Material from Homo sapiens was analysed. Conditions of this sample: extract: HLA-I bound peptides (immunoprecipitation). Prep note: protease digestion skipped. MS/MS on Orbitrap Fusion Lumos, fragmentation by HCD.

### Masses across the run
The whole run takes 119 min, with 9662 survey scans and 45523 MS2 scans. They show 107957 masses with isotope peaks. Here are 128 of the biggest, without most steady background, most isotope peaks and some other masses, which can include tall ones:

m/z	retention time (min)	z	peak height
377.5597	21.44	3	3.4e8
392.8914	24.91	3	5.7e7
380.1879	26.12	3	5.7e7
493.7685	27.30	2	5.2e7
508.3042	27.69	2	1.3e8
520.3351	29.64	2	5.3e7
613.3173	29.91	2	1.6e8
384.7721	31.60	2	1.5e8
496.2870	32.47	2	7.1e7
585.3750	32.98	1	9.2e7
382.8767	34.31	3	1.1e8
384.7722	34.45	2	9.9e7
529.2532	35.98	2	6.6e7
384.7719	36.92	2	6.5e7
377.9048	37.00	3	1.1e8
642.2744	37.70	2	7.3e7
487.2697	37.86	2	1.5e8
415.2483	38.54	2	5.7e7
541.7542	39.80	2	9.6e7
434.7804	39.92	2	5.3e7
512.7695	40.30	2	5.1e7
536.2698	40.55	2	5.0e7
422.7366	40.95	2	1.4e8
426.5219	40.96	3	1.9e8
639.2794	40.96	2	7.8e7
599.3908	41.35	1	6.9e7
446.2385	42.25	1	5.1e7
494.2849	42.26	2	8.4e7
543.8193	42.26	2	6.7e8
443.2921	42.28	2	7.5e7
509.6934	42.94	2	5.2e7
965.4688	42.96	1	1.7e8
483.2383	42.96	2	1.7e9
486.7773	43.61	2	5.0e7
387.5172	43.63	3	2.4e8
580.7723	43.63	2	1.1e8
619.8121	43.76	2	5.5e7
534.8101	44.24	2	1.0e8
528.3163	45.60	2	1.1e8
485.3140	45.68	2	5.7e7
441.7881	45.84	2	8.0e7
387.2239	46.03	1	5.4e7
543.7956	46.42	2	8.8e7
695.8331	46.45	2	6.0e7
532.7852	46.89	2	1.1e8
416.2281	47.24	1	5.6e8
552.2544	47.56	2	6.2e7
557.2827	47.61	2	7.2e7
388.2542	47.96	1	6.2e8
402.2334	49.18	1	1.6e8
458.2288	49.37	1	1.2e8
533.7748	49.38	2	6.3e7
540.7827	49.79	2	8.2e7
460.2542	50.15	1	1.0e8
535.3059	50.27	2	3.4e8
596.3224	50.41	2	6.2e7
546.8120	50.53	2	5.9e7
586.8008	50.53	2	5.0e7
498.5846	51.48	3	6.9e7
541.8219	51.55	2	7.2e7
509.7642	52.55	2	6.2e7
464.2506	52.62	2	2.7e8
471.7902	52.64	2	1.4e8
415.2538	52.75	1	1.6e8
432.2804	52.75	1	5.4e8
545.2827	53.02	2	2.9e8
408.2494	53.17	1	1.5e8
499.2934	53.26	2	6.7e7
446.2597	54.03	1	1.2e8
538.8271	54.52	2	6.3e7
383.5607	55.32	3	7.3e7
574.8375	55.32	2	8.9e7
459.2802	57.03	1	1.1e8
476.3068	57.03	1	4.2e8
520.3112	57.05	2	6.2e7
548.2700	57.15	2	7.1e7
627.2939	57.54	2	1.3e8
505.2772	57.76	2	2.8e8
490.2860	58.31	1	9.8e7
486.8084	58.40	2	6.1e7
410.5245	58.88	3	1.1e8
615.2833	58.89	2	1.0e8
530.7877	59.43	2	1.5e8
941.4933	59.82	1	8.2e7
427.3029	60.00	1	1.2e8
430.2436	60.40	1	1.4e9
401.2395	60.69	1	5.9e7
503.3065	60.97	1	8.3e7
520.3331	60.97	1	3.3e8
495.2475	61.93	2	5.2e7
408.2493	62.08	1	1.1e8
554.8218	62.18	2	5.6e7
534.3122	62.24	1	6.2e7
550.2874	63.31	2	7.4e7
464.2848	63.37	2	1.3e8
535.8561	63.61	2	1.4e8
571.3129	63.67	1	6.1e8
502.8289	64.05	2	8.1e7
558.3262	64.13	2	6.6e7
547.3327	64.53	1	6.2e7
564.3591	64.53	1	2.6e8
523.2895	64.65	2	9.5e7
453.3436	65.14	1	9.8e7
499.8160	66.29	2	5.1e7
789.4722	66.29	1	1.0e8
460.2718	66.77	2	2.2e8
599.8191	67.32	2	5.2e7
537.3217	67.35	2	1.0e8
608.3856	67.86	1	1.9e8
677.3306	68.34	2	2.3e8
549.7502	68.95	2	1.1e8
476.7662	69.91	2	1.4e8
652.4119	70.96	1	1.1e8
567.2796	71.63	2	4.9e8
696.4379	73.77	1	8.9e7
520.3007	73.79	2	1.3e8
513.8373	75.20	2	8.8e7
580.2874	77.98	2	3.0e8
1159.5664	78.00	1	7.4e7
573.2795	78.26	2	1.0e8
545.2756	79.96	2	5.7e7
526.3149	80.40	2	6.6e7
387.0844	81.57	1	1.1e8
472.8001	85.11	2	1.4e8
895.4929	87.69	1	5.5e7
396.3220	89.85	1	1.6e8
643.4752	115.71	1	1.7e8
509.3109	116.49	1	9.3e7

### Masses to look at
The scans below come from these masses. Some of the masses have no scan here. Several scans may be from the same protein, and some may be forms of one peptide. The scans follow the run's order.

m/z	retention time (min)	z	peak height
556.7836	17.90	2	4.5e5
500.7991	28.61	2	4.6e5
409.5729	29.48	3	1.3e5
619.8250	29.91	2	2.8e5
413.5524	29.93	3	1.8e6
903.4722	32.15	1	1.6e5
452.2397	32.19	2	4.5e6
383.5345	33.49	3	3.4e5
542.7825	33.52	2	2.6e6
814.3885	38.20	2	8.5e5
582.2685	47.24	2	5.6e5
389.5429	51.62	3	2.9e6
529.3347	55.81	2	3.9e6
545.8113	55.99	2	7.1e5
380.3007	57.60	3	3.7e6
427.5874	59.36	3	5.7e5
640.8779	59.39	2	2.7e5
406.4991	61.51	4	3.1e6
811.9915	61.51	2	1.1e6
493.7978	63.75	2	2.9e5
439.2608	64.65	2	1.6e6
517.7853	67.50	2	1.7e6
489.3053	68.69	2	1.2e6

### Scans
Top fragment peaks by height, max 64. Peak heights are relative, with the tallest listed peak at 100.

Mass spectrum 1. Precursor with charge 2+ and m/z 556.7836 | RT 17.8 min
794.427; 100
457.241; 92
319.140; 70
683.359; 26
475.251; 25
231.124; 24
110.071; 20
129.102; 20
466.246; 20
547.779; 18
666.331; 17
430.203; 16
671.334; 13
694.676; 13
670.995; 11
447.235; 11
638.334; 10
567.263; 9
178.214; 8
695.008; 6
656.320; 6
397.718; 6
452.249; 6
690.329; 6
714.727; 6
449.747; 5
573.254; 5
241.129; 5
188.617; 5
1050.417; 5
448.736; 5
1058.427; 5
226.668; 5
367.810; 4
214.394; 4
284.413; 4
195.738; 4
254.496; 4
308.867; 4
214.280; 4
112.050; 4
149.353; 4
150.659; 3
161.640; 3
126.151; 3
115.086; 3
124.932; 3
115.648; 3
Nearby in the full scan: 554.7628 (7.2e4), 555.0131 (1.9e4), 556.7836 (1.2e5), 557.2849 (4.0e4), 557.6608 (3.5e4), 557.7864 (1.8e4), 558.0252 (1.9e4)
Peptide candidates: {"TRGDHVKHY": "99%"}
From: Tyrosine-protein kinase Fgr (FGR, P09769)
Fragment ions: 319.140 [y2], 447.235 [y3], 683.359 [y5], 430.203 [b4], 567.263 [b5], 666.331 [b6], 794.427 [b7], 397.718 [b7++], 466.246 [b8++], 241.129 [b2-NH3], 457.241 [b8-H2O++], 638.334 [a6], 547.779 [parent-H2O++], 110.071 [imm H]

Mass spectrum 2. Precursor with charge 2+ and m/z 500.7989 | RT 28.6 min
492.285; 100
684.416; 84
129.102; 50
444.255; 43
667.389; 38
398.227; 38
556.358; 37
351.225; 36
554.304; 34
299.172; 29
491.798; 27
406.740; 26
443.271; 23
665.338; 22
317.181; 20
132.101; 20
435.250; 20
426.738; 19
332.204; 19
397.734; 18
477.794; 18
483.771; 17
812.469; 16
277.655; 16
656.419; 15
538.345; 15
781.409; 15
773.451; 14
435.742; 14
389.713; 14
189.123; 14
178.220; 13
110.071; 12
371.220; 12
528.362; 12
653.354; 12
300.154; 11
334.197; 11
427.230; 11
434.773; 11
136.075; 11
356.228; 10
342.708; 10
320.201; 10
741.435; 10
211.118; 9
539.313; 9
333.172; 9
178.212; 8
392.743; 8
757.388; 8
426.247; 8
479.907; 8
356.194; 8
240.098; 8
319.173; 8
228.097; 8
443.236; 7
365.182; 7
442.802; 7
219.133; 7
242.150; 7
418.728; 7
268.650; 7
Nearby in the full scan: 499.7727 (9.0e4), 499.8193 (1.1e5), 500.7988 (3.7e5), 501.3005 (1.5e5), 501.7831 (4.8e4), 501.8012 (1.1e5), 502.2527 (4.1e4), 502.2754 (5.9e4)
Peptide candidates: {"ARSKLQQGL": "99%"}
From: Zinc finger protein 217 (ZNF217, O75362)
Fragment ions: 132.101 [y1], 189.123 [y2], 317.181 [y3], 773.451 [y7], 443.271 [b4], 556.358 [b5], 684.416 [b6], 342.708 [b6++], 812.469 [b7], 406.740 [b7++], 435.250 [b8++], 299.172 [y3-H2O], 300.154 [y3-NH3], 427.230 [y4-H2O], 211.118 [b2-NH3], 426.247 [b4-NH3], 538.345 [b5-H2O], 667.389 [b6-NH3], 334.197 [b6-NH3++], 397.734 [b7-H2O++], 398.227 [b7-NH3++], 426.738 [b8-NH3++], 528.362 [a5], 656.419 [a6], 492.285 [parent-NH3++], 242.150 [internal LQ]

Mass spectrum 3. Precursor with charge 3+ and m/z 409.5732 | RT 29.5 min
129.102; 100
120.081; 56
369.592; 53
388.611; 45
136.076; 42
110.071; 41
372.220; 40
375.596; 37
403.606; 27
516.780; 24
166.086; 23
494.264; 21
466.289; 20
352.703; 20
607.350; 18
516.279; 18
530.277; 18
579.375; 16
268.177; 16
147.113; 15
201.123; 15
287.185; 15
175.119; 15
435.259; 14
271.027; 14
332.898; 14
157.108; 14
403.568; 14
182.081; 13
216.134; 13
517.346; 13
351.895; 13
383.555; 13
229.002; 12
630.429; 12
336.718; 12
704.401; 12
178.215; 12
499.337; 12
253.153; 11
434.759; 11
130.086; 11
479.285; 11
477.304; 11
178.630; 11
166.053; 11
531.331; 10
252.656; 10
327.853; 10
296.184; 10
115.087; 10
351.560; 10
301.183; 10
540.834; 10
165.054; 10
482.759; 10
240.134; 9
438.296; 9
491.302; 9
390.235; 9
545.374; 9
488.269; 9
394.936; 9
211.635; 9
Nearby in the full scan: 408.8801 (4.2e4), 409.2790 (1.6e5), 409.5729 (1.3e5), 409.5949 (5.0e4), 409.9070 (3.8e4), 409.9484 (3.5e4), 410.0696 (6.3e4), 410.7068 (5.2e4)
Peptide candidates: {"KRHTPLSKLM(+15.99)": "99%"}
From: Small ubiquitin-related modifier 3 (SUMO3, P55854) (or a close relative)
Fragment ions: 166.053 [y1], 494.264 [y4], 607.350 [y5], 704.401 [y6], 352.703 [y6++], 211.635 [b3++], 531.331 [b9++], 268.177 [b2-NH3], 253.153 [b4-H2O++], 403.568 [parent-H2O+++], 110.071 [imm H]

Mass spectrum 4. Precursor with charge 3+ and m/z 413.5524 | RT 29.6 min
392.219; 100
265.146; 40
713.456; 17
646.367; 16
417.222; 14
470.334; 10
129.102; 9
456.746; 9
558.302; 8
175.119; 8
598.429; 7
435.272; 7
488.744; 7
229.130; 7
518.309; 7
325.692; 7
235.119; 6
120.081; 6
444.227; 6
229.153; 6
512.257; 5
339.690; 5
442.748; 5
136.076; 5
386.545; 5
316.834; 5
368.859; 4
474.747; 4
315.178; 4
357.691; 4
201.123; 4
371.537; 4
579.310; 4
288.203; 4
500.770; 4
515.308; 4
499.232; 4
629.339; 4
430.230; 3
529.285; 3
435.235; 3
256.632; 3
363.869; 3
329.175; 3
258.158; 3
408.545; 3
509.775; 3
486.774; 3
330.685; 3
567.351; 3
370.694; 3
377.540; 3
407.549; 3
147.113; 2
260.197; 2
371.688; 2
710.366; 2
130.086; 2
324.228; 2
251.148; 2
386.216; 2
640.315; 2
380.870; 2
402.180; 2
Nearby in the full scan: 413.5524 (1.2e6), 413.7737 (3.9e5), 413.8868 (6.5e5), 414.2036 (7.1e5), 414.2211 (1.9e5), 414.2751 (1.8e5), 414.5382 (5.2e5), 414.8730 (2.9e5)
Peptide candidates: {"RRTDQM(+15.99)FLR": "99%"}
From: Protein phosphatase 1F (PPM1F, P49593)
Fragment ions: 175.119 [y1], 288.203 [y2], 435.272 [y3], 710.366 [y5], 529.285 [b4], 265.146 [b4++], 329.175 [b5++], 518.309 [y4-CH4SO], 646.367 [y5-CH4SO], 512.257 [b4-NH3], 256.632 [b4-NH3++], 640.315 [b5-NH3], 392.219 [parent-CH4SO+++], 407.549 [parent-H2O+++], 120.081 [imm F]

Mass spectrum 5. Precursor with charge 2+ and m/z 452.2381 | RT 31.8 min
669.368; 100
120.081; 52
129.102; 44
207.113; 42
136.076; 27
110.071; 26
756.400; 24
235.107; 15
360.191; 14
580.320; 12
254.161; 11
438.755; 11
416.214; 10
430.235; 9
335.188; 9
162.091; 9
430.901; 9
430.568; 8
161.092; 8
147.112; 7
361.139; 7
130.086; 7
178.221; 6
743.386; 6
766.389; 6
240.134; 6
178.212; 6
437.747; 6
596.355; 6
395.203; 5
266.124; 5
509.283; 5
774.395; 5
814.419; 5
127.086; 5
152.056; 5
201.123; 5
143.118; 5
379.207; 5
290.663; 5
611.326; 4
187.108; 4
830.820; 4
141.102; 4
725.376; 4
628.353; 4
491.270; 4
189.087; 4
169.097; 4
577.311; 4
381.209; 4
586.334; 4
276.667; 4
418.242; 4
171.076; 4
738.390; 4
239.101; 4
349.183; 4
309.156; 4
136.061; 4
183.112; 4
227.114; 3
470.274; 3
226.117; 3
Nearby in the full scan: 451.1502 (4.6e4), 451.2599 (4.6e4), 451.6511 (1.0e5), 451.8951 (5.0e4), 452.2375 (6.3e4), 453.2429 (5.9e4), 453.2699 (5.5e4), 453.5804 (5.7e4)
Peptide candidates: {"FSPRPGTAA": "99%"}
From: ADP-ribosylation factor-binding protein GGA3 (GGA3, Q9NZ52)
Fragment ions: 161.092 [y2], 416.214 [y5], 669.368 [y7], 335.188 [y7++], 756.400 [y8], 235.107 [b2], 743.386 [b7], 814.419 [b8], 738.390 [y8-H2O], 725.376 [b7-H2O], 207.113 [a2], 254.161 [internal PR], 509.283 [internal PRPGT], 580.320 [internal PRPGTA], 120.081 [imm F]

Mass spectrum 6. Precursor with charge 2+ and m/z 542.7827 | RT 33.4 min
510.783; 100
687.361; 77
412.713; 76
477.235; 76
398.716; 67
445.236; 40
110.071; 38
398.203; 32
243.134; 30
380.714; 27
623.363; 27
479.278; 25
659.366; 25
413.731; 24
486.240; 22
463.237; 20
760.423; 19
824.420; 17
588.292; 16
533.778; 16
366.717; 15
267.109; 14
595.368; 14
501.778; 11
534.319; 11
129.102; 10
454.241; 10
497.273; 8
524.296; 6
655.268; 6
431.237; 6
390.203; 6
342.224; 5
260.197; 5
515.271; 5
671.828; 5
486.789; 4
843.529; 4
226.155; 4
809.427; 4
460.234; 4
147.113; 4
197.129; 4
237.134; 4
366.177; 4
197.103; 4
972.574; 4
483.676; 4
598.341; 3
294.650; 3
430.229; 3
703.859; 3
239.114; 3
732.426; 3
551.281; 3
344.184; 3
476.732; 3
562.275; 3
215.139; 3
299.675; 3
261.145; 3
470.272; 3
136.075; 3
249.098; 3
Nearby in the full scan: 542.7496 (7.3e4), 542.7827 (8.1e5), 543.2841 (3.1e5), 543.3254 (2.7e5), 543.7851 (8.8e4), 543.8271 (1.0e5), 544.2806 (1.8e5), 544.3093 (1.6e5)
Peptide candidates: {"GRM(+15.99)VQVHEL": "99%"}
From: Protein transport protein Sec23B (SEC23B, Q15437) (or a close relative)
Fragment ions: 261.145 [y2], 398.203 [y3], 497.273 [y4], 460.234 [b4], 588.292 [b5], 294.650 [b5++], 687.361 [b6], 344.184 [b6++], 824.420 [b7], 412.713 [b7++], 477.235 [b8++], 243.134 [y2-H2O], 197.103 [b2-NH3], 524.296 [b5-CH4SO], 623.363 [b6-CH4SO], 760.423 [b7-CH4SO], 659.366 [a6], 510.783 [parent-CH4SO++], 533.778 [parent-H2O++], 237.134 [internal VH], 239.114 [internal HE-CO], 249.098 [internal HE-H2O], 267.109 [internal HE], 366.177 [internal VHE], 110.071 [imm H]

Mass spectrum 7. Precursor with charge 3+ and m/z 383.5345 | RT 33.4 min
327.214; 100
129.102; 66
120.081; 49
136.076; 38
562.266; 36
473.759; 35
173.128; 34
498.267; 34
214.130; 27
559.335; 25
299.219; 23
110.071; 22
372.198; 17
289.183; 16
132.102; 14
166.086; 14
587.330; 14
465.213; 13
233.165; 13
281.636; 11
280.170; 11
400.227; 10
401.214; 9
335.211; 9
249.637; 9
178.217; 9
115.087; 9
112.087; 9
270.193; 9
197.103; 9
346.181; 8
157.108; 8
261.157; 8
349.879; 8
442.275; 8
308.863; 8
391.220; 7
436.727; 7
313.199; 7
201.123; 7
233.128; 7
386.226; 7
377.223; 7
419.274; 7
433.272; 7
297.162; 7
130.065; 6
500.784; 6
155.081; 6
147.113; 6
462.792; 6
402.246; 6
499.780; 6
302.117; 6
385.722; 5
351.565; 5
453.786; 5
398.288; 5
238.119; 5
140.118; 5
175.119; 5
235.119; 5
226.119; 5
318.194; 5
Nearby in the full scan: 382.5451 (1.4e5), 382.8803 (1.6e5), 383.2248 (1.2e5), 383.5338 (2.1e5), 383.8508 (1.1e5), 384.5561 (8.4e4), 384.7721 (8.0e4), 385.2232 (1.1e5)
Peptide candidates: {"GRIPYPGM(+15.99)NK": "99%"}
From: Tyrosine-protein kinase Fgr (FGR, P09769)
Fragment ions: 147.113 [y1], 261.157 [y2], 465.213 [y4], 562.266 [y5], 281.636 [y5++], 214.130 [b2], 327.214 [b3], 587.330 [b5], 129.102 [y1-H2O], 401.214 [y4-CH4SO], 498.267 [y5-CH4SO], 249.637 [y5-CH4SO++], 197.103 [b2-NH3], 299.219 [a3], 559.335 [a5], 302.117 [internal PGM(+15.99)], 112.087 [imm R-NH3], 136.076 [imm Y]

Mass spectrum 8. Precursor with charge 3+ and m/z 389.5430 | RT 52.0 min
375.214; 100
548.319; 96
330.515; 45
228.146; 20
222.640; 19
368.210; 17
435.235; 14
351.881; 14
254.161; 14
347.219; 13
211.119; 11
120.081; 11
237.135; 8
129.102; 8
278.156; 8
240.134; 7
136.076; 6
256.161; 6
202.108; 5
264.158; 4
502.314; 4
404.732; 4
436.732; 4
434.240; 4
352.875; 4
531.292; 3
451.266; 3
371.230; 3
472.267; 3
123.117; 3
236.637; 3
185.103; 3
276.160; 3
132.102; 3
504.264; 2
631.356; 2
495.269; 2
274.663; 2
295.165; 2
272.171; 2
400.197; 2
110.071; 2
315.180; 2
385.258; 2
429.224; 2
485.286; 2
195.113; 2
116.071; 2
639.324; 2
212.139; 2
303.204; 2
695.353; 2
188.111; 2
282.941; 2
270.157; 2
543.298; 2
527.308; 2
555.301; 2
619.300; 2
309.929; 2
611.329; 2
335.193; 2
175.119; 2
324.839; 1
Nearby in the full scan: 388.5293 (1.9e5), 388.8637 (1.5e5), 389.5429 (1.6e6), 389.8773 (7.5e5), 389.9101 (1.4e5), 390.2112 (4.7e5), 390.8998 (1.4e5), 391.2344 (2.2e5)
Peptide candidates: {"ARFPM(+15.99)PRYI": "99%"}
From: Protein transport protein Sec23B (SEC23B, Q15437)
Fragment ions: 132.102 [y1], 295.165 [y2], 451.266 [y3], 548.319 [y4], 274.663 [y4++], 695.353 [y5], 228.146 [b2], 375.214 [b3], 188.111 [b3++], 472.267 [b4], 236.637 [b4++], 619.300 [b5], 436.732 [b7++], 434.240 [y3-NH3], 531.292 [y4-NH3], 631.356 [y5-CH4SO], 211.119 [b2-NH3], 555.301 [b5-CH4SO], 347.219 [a3], 368.210 [parent-CH4SO+++], 254.161 [internal PR], 120.081 [imm F], 136.076 [imm Y]

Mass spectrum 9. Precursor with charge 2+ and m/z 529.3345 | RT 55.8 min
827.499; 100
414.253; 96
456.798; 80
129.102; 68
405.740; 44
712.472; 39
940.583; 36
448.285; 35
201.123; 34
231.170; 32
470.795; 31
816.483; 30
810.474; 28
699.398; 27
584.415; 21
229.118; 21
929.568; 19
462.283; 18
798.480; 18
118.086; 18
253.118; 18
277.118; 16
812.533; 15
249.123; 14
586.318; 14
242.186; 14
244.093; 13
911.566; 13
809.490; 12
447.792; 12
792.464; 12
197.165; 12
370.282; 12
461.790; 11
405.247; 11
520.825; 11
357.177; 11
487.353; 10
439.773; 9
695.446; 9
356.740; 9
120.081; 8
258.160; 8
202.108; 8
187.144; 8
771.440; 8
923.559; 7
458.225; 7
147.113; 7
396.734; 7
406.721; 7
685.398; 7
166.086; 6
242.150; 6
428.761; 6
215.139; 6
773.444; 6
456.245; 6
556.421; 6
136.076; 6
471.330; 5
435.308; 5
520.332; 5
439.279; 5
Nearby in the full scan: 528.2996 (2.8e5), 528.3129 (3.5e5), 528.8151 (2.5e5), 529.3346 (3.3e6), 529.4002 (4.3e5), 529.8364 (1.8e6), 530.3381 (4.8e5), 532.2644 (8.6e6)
Peptide candidates: {"KIKTIQDLV": "99%"}
From: Translocation protein SEC63 homolog (SEC63, Q9UGP8)
Fragment ions: 118.086 [y1], 231.170 [y2], 816.483 [y7], 929.568 [y8], 242.186 [b2], 370.282 [b3], 471.330 [b4], 584.415 [b5], 712.472 [b6], 356.740 [b6++], 827.499 [b7], 414.253 [b7++], 940.583 [b8], 470.795 [b8++], 456.245 [y4-H2O], 798.480 [y7-H2O], 695.446 [b6-NH3], 809.490 [b7-H2O], 810.474 [b7-NH3], 405.247 [b7-H2O++], 405.740 [b7-NH3++], 923.559 [b8-NH3], 461.790 [b8-H2O++], 462.283 [b8-NH3++], 556.421 [a5], 520.332 [parent-H2O++], 520.825 [parent-NH3++], 187.144 [internal TI-CO], 201.123 [internal DL-CO], 215.139 [internal TI], 229.118 [internal DL], 242.150 [internal IQ], 244.093 [internal QD], 357.177 [internal IQD], 458.225 [internal TIQD]

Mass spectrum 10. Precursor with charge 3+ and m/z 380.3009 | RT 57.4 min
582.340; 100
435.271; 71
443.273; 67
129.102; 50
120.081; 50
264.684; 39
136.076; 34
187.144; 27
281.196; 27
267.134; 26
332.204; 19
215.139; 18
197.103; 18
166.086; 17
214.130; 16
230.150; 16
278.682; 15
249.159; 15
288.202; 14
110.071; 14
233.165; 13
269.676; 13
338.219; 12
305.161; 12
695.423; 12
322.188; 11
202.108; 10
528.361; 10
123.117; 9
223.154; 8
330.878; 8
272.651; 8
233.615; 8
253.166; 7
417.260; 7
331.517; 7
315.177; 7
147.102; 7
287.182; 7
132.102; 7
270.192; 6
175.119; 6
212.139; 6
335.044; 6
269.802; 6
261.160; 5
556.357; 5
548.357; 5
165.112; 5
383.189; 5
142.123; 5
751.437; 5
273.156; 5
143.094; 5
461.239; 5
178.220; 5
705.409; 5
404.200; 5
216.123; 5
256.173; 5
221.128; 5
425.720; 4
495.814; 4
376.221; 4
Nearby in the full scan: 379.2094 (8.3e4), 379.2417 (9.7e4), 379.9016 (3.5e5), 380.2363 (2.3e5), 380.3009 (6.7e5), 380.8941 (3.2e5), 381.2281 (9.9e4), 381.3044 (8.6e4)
Peptide candidates: no confident match

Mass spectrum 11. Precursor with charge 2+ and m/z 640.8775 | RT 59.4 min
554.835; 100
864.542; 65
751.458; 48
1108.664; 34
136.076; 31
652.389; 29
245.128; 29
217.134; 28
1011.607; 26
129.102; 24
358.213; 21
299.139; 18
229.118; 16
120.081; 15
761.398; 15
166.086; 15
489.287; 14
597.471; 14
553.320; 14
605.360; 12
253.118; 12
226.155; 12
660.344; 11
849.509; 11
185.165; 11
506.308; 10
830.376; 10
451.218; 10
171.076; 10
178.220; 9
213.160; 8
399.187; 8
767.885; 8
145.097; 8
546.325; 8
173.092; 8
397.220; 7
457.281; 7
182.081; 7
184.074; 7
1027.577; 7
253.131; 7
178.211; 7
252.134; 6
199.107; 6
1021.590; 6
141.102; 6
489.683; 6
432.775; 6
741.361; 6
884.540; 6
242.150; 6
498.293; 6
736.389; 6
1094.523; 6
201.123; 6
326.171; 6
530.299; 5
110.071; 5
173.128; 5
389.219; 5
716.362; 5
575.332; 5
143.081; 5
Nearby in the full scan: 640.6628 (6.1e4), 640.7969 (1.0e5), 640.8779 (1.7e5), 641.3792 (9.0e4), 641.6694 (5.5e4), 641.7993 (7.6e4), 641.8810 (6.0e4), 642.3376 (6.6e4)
Peptide candidates: {"ATPFLVVRHQL": "99%"}
From: Cytochrome c oxidase subunit 7C, mitochondrial (COX7C, P15954)
Fragment ions: 397.220 [y3], 553.320 [y4], 652.389 [y5], 751.458 [y6], 864.542 [y7], 432.775 [y7++], 1011.607 [y8], 506.308 [y8++], 1108.664 [y9], 554.835 [y9++], 605.360 [y10++], 173.092 [b2], 530.299 [b5], 884.540 [b8], 1021.590 [b9], 575.332 [b10++], 546.325 [y9-NH3++], 252.134 [b3-H2O], 145.097 [a2], 242.150 [a3], 185.165 [internal LV-CO], 199.107 [internal TP], 213.160 [internal LV], 217.134 [internal PF-CO], 245.128 [internal PF], 358.213 [internal PFL], 457.281 [internal PFLV], 110.071 [imm H], 120.081 [imm F]

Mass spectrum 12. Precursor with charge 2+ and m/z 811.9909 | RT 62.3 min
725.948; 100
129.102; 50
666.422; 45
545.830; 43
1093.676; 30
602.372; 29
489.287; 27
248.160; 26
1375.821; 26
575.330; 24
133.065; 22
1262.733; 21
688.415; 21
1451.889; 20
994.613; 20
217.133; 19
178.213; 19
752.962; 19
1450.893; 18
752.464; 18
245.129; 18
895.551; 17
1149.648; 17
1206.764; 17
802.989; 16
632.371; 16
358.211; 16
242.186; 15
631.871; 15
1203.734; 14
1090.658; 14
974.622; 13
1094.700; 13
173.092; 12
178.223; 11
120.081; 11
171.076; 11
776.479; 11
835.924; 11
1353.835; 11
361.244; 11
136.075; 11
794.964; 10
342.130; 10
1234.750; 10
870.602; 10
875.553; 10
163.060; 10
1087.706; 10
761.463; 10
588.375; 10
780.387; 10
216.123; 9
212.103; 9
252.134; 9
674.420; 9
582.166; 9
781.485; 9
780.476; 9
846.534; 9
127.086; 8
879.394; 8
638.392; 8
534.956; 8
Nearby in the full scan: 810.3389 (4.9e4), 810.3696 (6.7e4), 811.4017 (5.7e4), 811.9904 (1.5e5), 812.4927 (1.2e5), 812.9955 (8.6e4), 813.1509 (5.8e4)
Against scan 11, the neutral mass is about 342.23 Da heavier. Shared peaks include that scan's b2 and b10++. Shifted by that mass: that scan's y4 to 895.551 (y7 here), y5 to 994.613 (y8 here), y6 to 1093.676 (y9 here), y7 to 1206.764 (y10 here), y8 to 1353.835 (y11 here).
Peptide candidates: {"ATPFLVVRHQLLKT": "99%"}
From: Cytochrome c oxidase subunit 7C, mitochondrial (COX7C, P15954)
Fragment ions: 248.160 [y2], 361.244 [y3], 895.551 [y7], 994.613 [y8], 1093.676 [y9], 1206.764 [y10], 1353.835 [y11], 1450.893 [y12], 725.948 [y12++], 776.479 [y13++], 173.092 [b2], 1149.648 [b10], 575.330 [b10++], 1262.733 [b11], 631.871 [b11++], 1375.821 [b12], 688.415 [b12++], 752.464 [b13++], 252.134 [b3-H2O], 802.989 [parent-H2O++], 217.133 [internal PF-CO], 242.186 [internal LK], 245.129 [internal PF], 358.211 [internal PFL], 120.081 [imm F], 632.371 [b11++ 13C], 752.962 [b13++ 13C], 1451.889 [y12 13C]

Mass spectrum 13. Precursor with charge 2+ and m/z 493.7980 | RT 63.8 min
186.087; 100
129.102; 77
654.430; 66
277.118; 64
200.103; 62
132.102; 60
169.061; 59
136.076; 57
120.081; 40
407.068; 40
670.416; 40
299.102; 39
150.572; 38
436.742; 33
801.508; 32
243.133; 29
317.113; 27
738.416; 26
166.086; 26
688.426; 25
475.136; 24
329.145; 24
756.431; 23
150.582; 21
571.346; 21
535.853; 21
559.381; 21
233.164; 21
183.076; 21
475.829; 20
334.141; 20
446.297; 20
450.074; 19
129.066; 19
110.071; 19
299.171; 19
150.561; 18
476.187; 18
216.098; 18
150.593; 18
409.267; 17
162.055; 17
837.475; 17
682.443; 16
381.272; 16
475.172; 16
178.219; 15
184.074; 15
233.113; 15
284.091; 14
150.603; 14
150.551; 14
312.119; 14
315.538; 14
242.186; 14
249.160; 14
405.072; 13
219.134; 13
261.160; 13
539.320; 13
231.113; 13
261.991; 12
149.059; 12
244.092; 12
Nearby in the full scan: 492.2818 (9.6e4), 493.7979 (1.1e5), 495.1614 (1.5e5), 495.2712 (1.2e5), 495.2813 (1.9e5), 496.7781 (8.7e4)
Peptide candidates: {"GQLELKSVI": "99%"}
From: Cullin-associated NEDD8-dissociated protein 1 (CAND1, Q86VP6)
Fragment ions: 132.102 [y1], 446.297 [y4], 559.381 [y5], 688.426 [y6], 801.508 [y7], 186.087 [b2], 299.171 [b3], 756.431 [b7], 670.416 [y6-H2O], 169.061 [b2-NH3], 738.416 [b7-H2O], 837.475 [b8-H2O]

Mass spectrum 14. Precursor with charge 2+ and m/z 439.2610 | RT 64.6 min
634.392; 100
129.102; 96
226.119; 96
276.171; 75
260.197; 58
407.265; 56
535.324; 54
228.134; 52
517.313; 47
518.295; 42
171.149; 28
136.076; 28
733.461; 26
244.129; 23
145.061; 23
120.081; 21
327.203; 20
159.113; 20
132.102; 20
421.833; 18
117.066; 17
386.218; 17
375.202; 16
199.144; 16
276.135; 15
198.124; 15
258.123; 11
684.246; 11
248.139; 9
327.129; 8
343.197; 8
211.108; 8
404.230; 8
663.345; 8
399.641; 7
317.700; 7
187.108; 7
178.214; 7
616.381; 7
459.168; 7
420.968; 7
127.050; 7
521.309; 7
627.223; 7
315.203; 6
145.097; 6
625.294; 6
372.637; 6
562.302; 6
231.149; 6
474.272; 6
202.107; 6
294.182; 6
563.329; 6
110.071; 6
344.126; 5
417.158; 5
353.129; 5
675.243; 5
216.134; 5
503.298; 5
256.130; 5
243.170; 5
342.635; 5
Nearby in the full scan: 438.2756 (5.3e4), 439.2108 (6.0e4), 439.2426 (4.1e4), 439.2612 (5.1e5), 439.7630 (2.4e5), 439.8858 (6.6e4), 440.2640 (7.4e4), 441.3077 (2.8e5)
Peptide candidates: {"GSVVQFKI": "99%"}
From: Small ubiquitin-related modifier 3 (SUMO3, P55854) (or a close relative)
Fragment ions: 132.102 [y1], 260.197 [y2], 407.265 [y3], 535.324 [y4], 634.392 [y5], 317.700 [y5++], 733.461 [y6], 145.061 [b2], 244.129 [b3], 343.197 [b4], 243.170 [y2-NH3], 517.313 [y4-H2O], 518.295 [y4-NH3], 127.050 [b2-H2O], 226.119 [b3-H2O], 117.066 [a2], 216.134 [a3], 315.203 [a4], 159.113 [internal SV-CO], 171.149 [internal VV-CO], 187.108 [internal SV], 199.144 [internal VV], 228.134 [internal VQ], 248.139 [internal QF-CO], 276.135 [internal QF], 276.171 [internal FK], 327.203 [internal VVQ], 375.202 [internal VQF], 404.230 [internal QFK], 474.272 [internal VVQF], 503.298 [internal VQFK], 120.081 [imm F]

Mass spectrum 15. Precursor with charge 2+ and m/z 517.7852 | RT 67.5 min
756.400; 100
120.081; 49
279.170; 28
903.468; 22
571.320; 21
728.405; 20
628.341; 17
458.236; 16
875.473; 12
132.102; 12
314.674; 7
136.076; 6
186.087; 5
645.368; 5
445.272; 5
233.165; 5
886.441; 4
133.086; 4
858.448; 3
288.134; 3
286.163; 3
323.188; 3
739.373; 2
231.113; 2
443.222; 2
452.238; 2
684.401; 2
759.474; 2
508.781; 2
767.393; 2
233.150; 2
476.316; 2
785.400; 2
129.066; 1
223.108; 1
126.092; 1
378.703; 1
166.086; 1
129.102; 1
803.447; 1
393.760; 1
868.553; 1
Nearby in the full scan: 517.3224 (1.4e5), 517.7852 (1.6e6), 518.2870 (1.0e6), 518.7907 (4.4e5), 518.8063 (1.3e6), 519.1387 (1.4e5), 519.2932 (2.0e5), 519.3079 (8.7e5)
Peptide candidates: {"RVSDLGQFI": "99%"}
From: A-kinase anchor protein 10, mitochondrial (AKAP10, O43572)
Fragment ions: 132.102 [y1], 279.170 [y2], 458.236 [b4], 571.320 [b5], 286.163 [b5++], 628.341 [b6], 314.674 [b6++], 756.400 [b7], 378.703 [b7++], 903.468 [b8], 452.238 [b8++], 739.373 [b7-NH3], 886.441 [b8-NH3], 728.405 [a7], 875.473 [a8], 508.781 [parent-H2O++], 186.087 [internal GQ], 120.081 [imm F]

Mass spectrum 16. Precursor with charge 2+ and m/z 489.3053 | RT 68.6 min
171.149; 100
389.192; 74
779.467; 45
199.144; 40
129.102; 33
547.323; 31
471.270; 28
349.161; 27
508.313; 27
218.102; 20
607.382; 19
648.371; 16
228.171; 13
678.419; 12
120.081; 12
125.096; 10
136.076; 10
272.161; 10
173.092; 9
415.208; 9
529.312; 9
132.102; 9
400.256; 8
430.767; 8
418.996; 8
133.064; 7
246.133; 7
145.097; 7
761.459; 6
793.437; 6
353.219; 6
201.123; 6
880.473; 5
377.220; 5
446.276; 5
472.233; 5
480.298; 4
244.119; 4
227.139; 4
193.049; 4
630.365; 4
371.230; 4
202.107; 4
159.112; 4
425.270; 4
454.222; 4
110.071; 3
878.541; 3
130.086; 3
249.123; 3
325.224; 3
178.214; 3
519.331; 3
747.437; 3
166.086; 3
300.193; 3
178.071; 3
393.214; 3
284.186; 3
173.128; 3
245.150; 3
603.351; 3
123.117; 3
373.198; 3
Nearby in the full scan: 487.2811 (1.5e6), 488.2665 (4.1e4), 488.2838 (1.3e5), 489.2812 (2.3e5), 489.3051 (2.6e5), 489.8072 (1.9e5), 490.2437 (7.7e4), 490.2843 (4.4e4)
Peptide candidates: {"VVTAVKFTI": "98%"}
From: Cullin-associated NEDD8-dissociated protein 1 (CAND1, Q86VP6)
Fragment ions: 132.102 [y1], 508.313 [y4], 607.382 [y5], 678.419 [y6], 779.467 [y7], 878.541 [y8], 199.144 [b2], 300.193 [b3], 371.230 [b4], 761.459 [y7-H2O], 430.767 [y8-H2O++], 353.219 [b4-H2O], 171.149 [a2], 480.298 [parent-H2O++], 272.161 [internal VTA], 377.220 [internal KFT], 400.256 [internal TAVK], 446.276 [internal AVKF], 120.081 [imm F]

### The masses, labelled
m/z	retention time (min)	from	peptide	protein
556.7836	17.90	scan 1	TRGDHVKHY	FGR
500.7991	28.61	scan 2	ARSKLQQGL	ZNF217
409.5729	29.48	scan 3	KRHTPLSKLM(+15.99)	SUMO3 (or a close relative)
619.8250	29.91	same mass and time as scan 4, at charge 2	RRTDQM(+15.99)FLR	PPM1F
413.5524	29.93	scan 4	RRTDQM(+15.99)FLR	PPM1F
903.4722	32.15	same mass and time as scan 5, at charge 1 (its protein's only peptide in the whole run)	FSPRPGTAA	GGA3 (rests on one peptide)
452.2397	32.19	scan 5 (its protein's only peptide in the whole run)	FSPRPGTAA	GGA3 (rests on one peptide)
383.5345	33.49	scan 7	GRIPYPGM(+15.99)NK	FGR
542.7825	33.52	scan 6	GRM(+15.99)VQVHEL	SEC23B (or a close relative)
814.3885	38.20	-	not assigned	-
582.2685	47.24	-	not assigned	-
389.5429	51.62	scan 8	ARFPM(+15.99)PRYI	SEC23B
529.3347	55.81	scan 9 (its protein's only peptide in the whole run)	KIKTIQDLV	SEC63 (rests on one peptide)
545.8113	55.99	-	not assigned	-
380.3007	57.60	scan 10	not assigned	-
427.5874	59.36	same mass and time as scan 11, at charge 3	ATPFLVVRHQL	COX7C
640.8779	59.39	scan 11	ATPFLVVRHQL	COX7C
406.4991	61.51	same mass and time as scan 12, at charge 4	ATPFLVVRHQLLKT	COX7C
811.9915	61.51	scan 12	ATPFLVVRHQLLKT	COX7C
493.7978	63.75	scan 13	GQLELKSVI	CAND1
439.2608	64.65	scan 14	GSVVQFKI	SUMO3 (or a close relative)
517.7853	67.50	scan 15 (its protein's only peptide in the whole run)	RVSDLGQFI	AKAP10 (rests on one peptide)
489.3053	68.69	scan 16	VVTAVKFTI	CAND1

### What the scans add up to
- Scans 1 and 7: 2 peptides of Tyrosine-protein kinase Fgr (FGR, P09769). These scans cover residues 190-198 and 455-464 of its 529 residues.
- Scans 3 and 14: 2 peptides of Small ubiquitin-related modifier 3 (SUMO3, P55854). These scans cover residues 26-43 of its 103 residues. Each could also come from a close relative.
- Scans 6 and 8: 2 peptides of Protein transport protein Sec23B (SEC23B, Q15437). These scans cover residues 170-178 and 700-708 of its 767 residues. 1 of the peptides could also come from a close relative.
- Scans 11 and 12: 2 peptides of Cytochrome c oxidase subunit 7C, mitochondrial (COX7C, P15954). These scans cover residues 50-63 of its 63 residues.
- Scans 13 and 16: 2 peptides of Cullin-associated NEDD8-dissociated protein 1 (CAND1, Q86VP6). These scans cover residues 853-861 and 985-993 of its 1230 residues.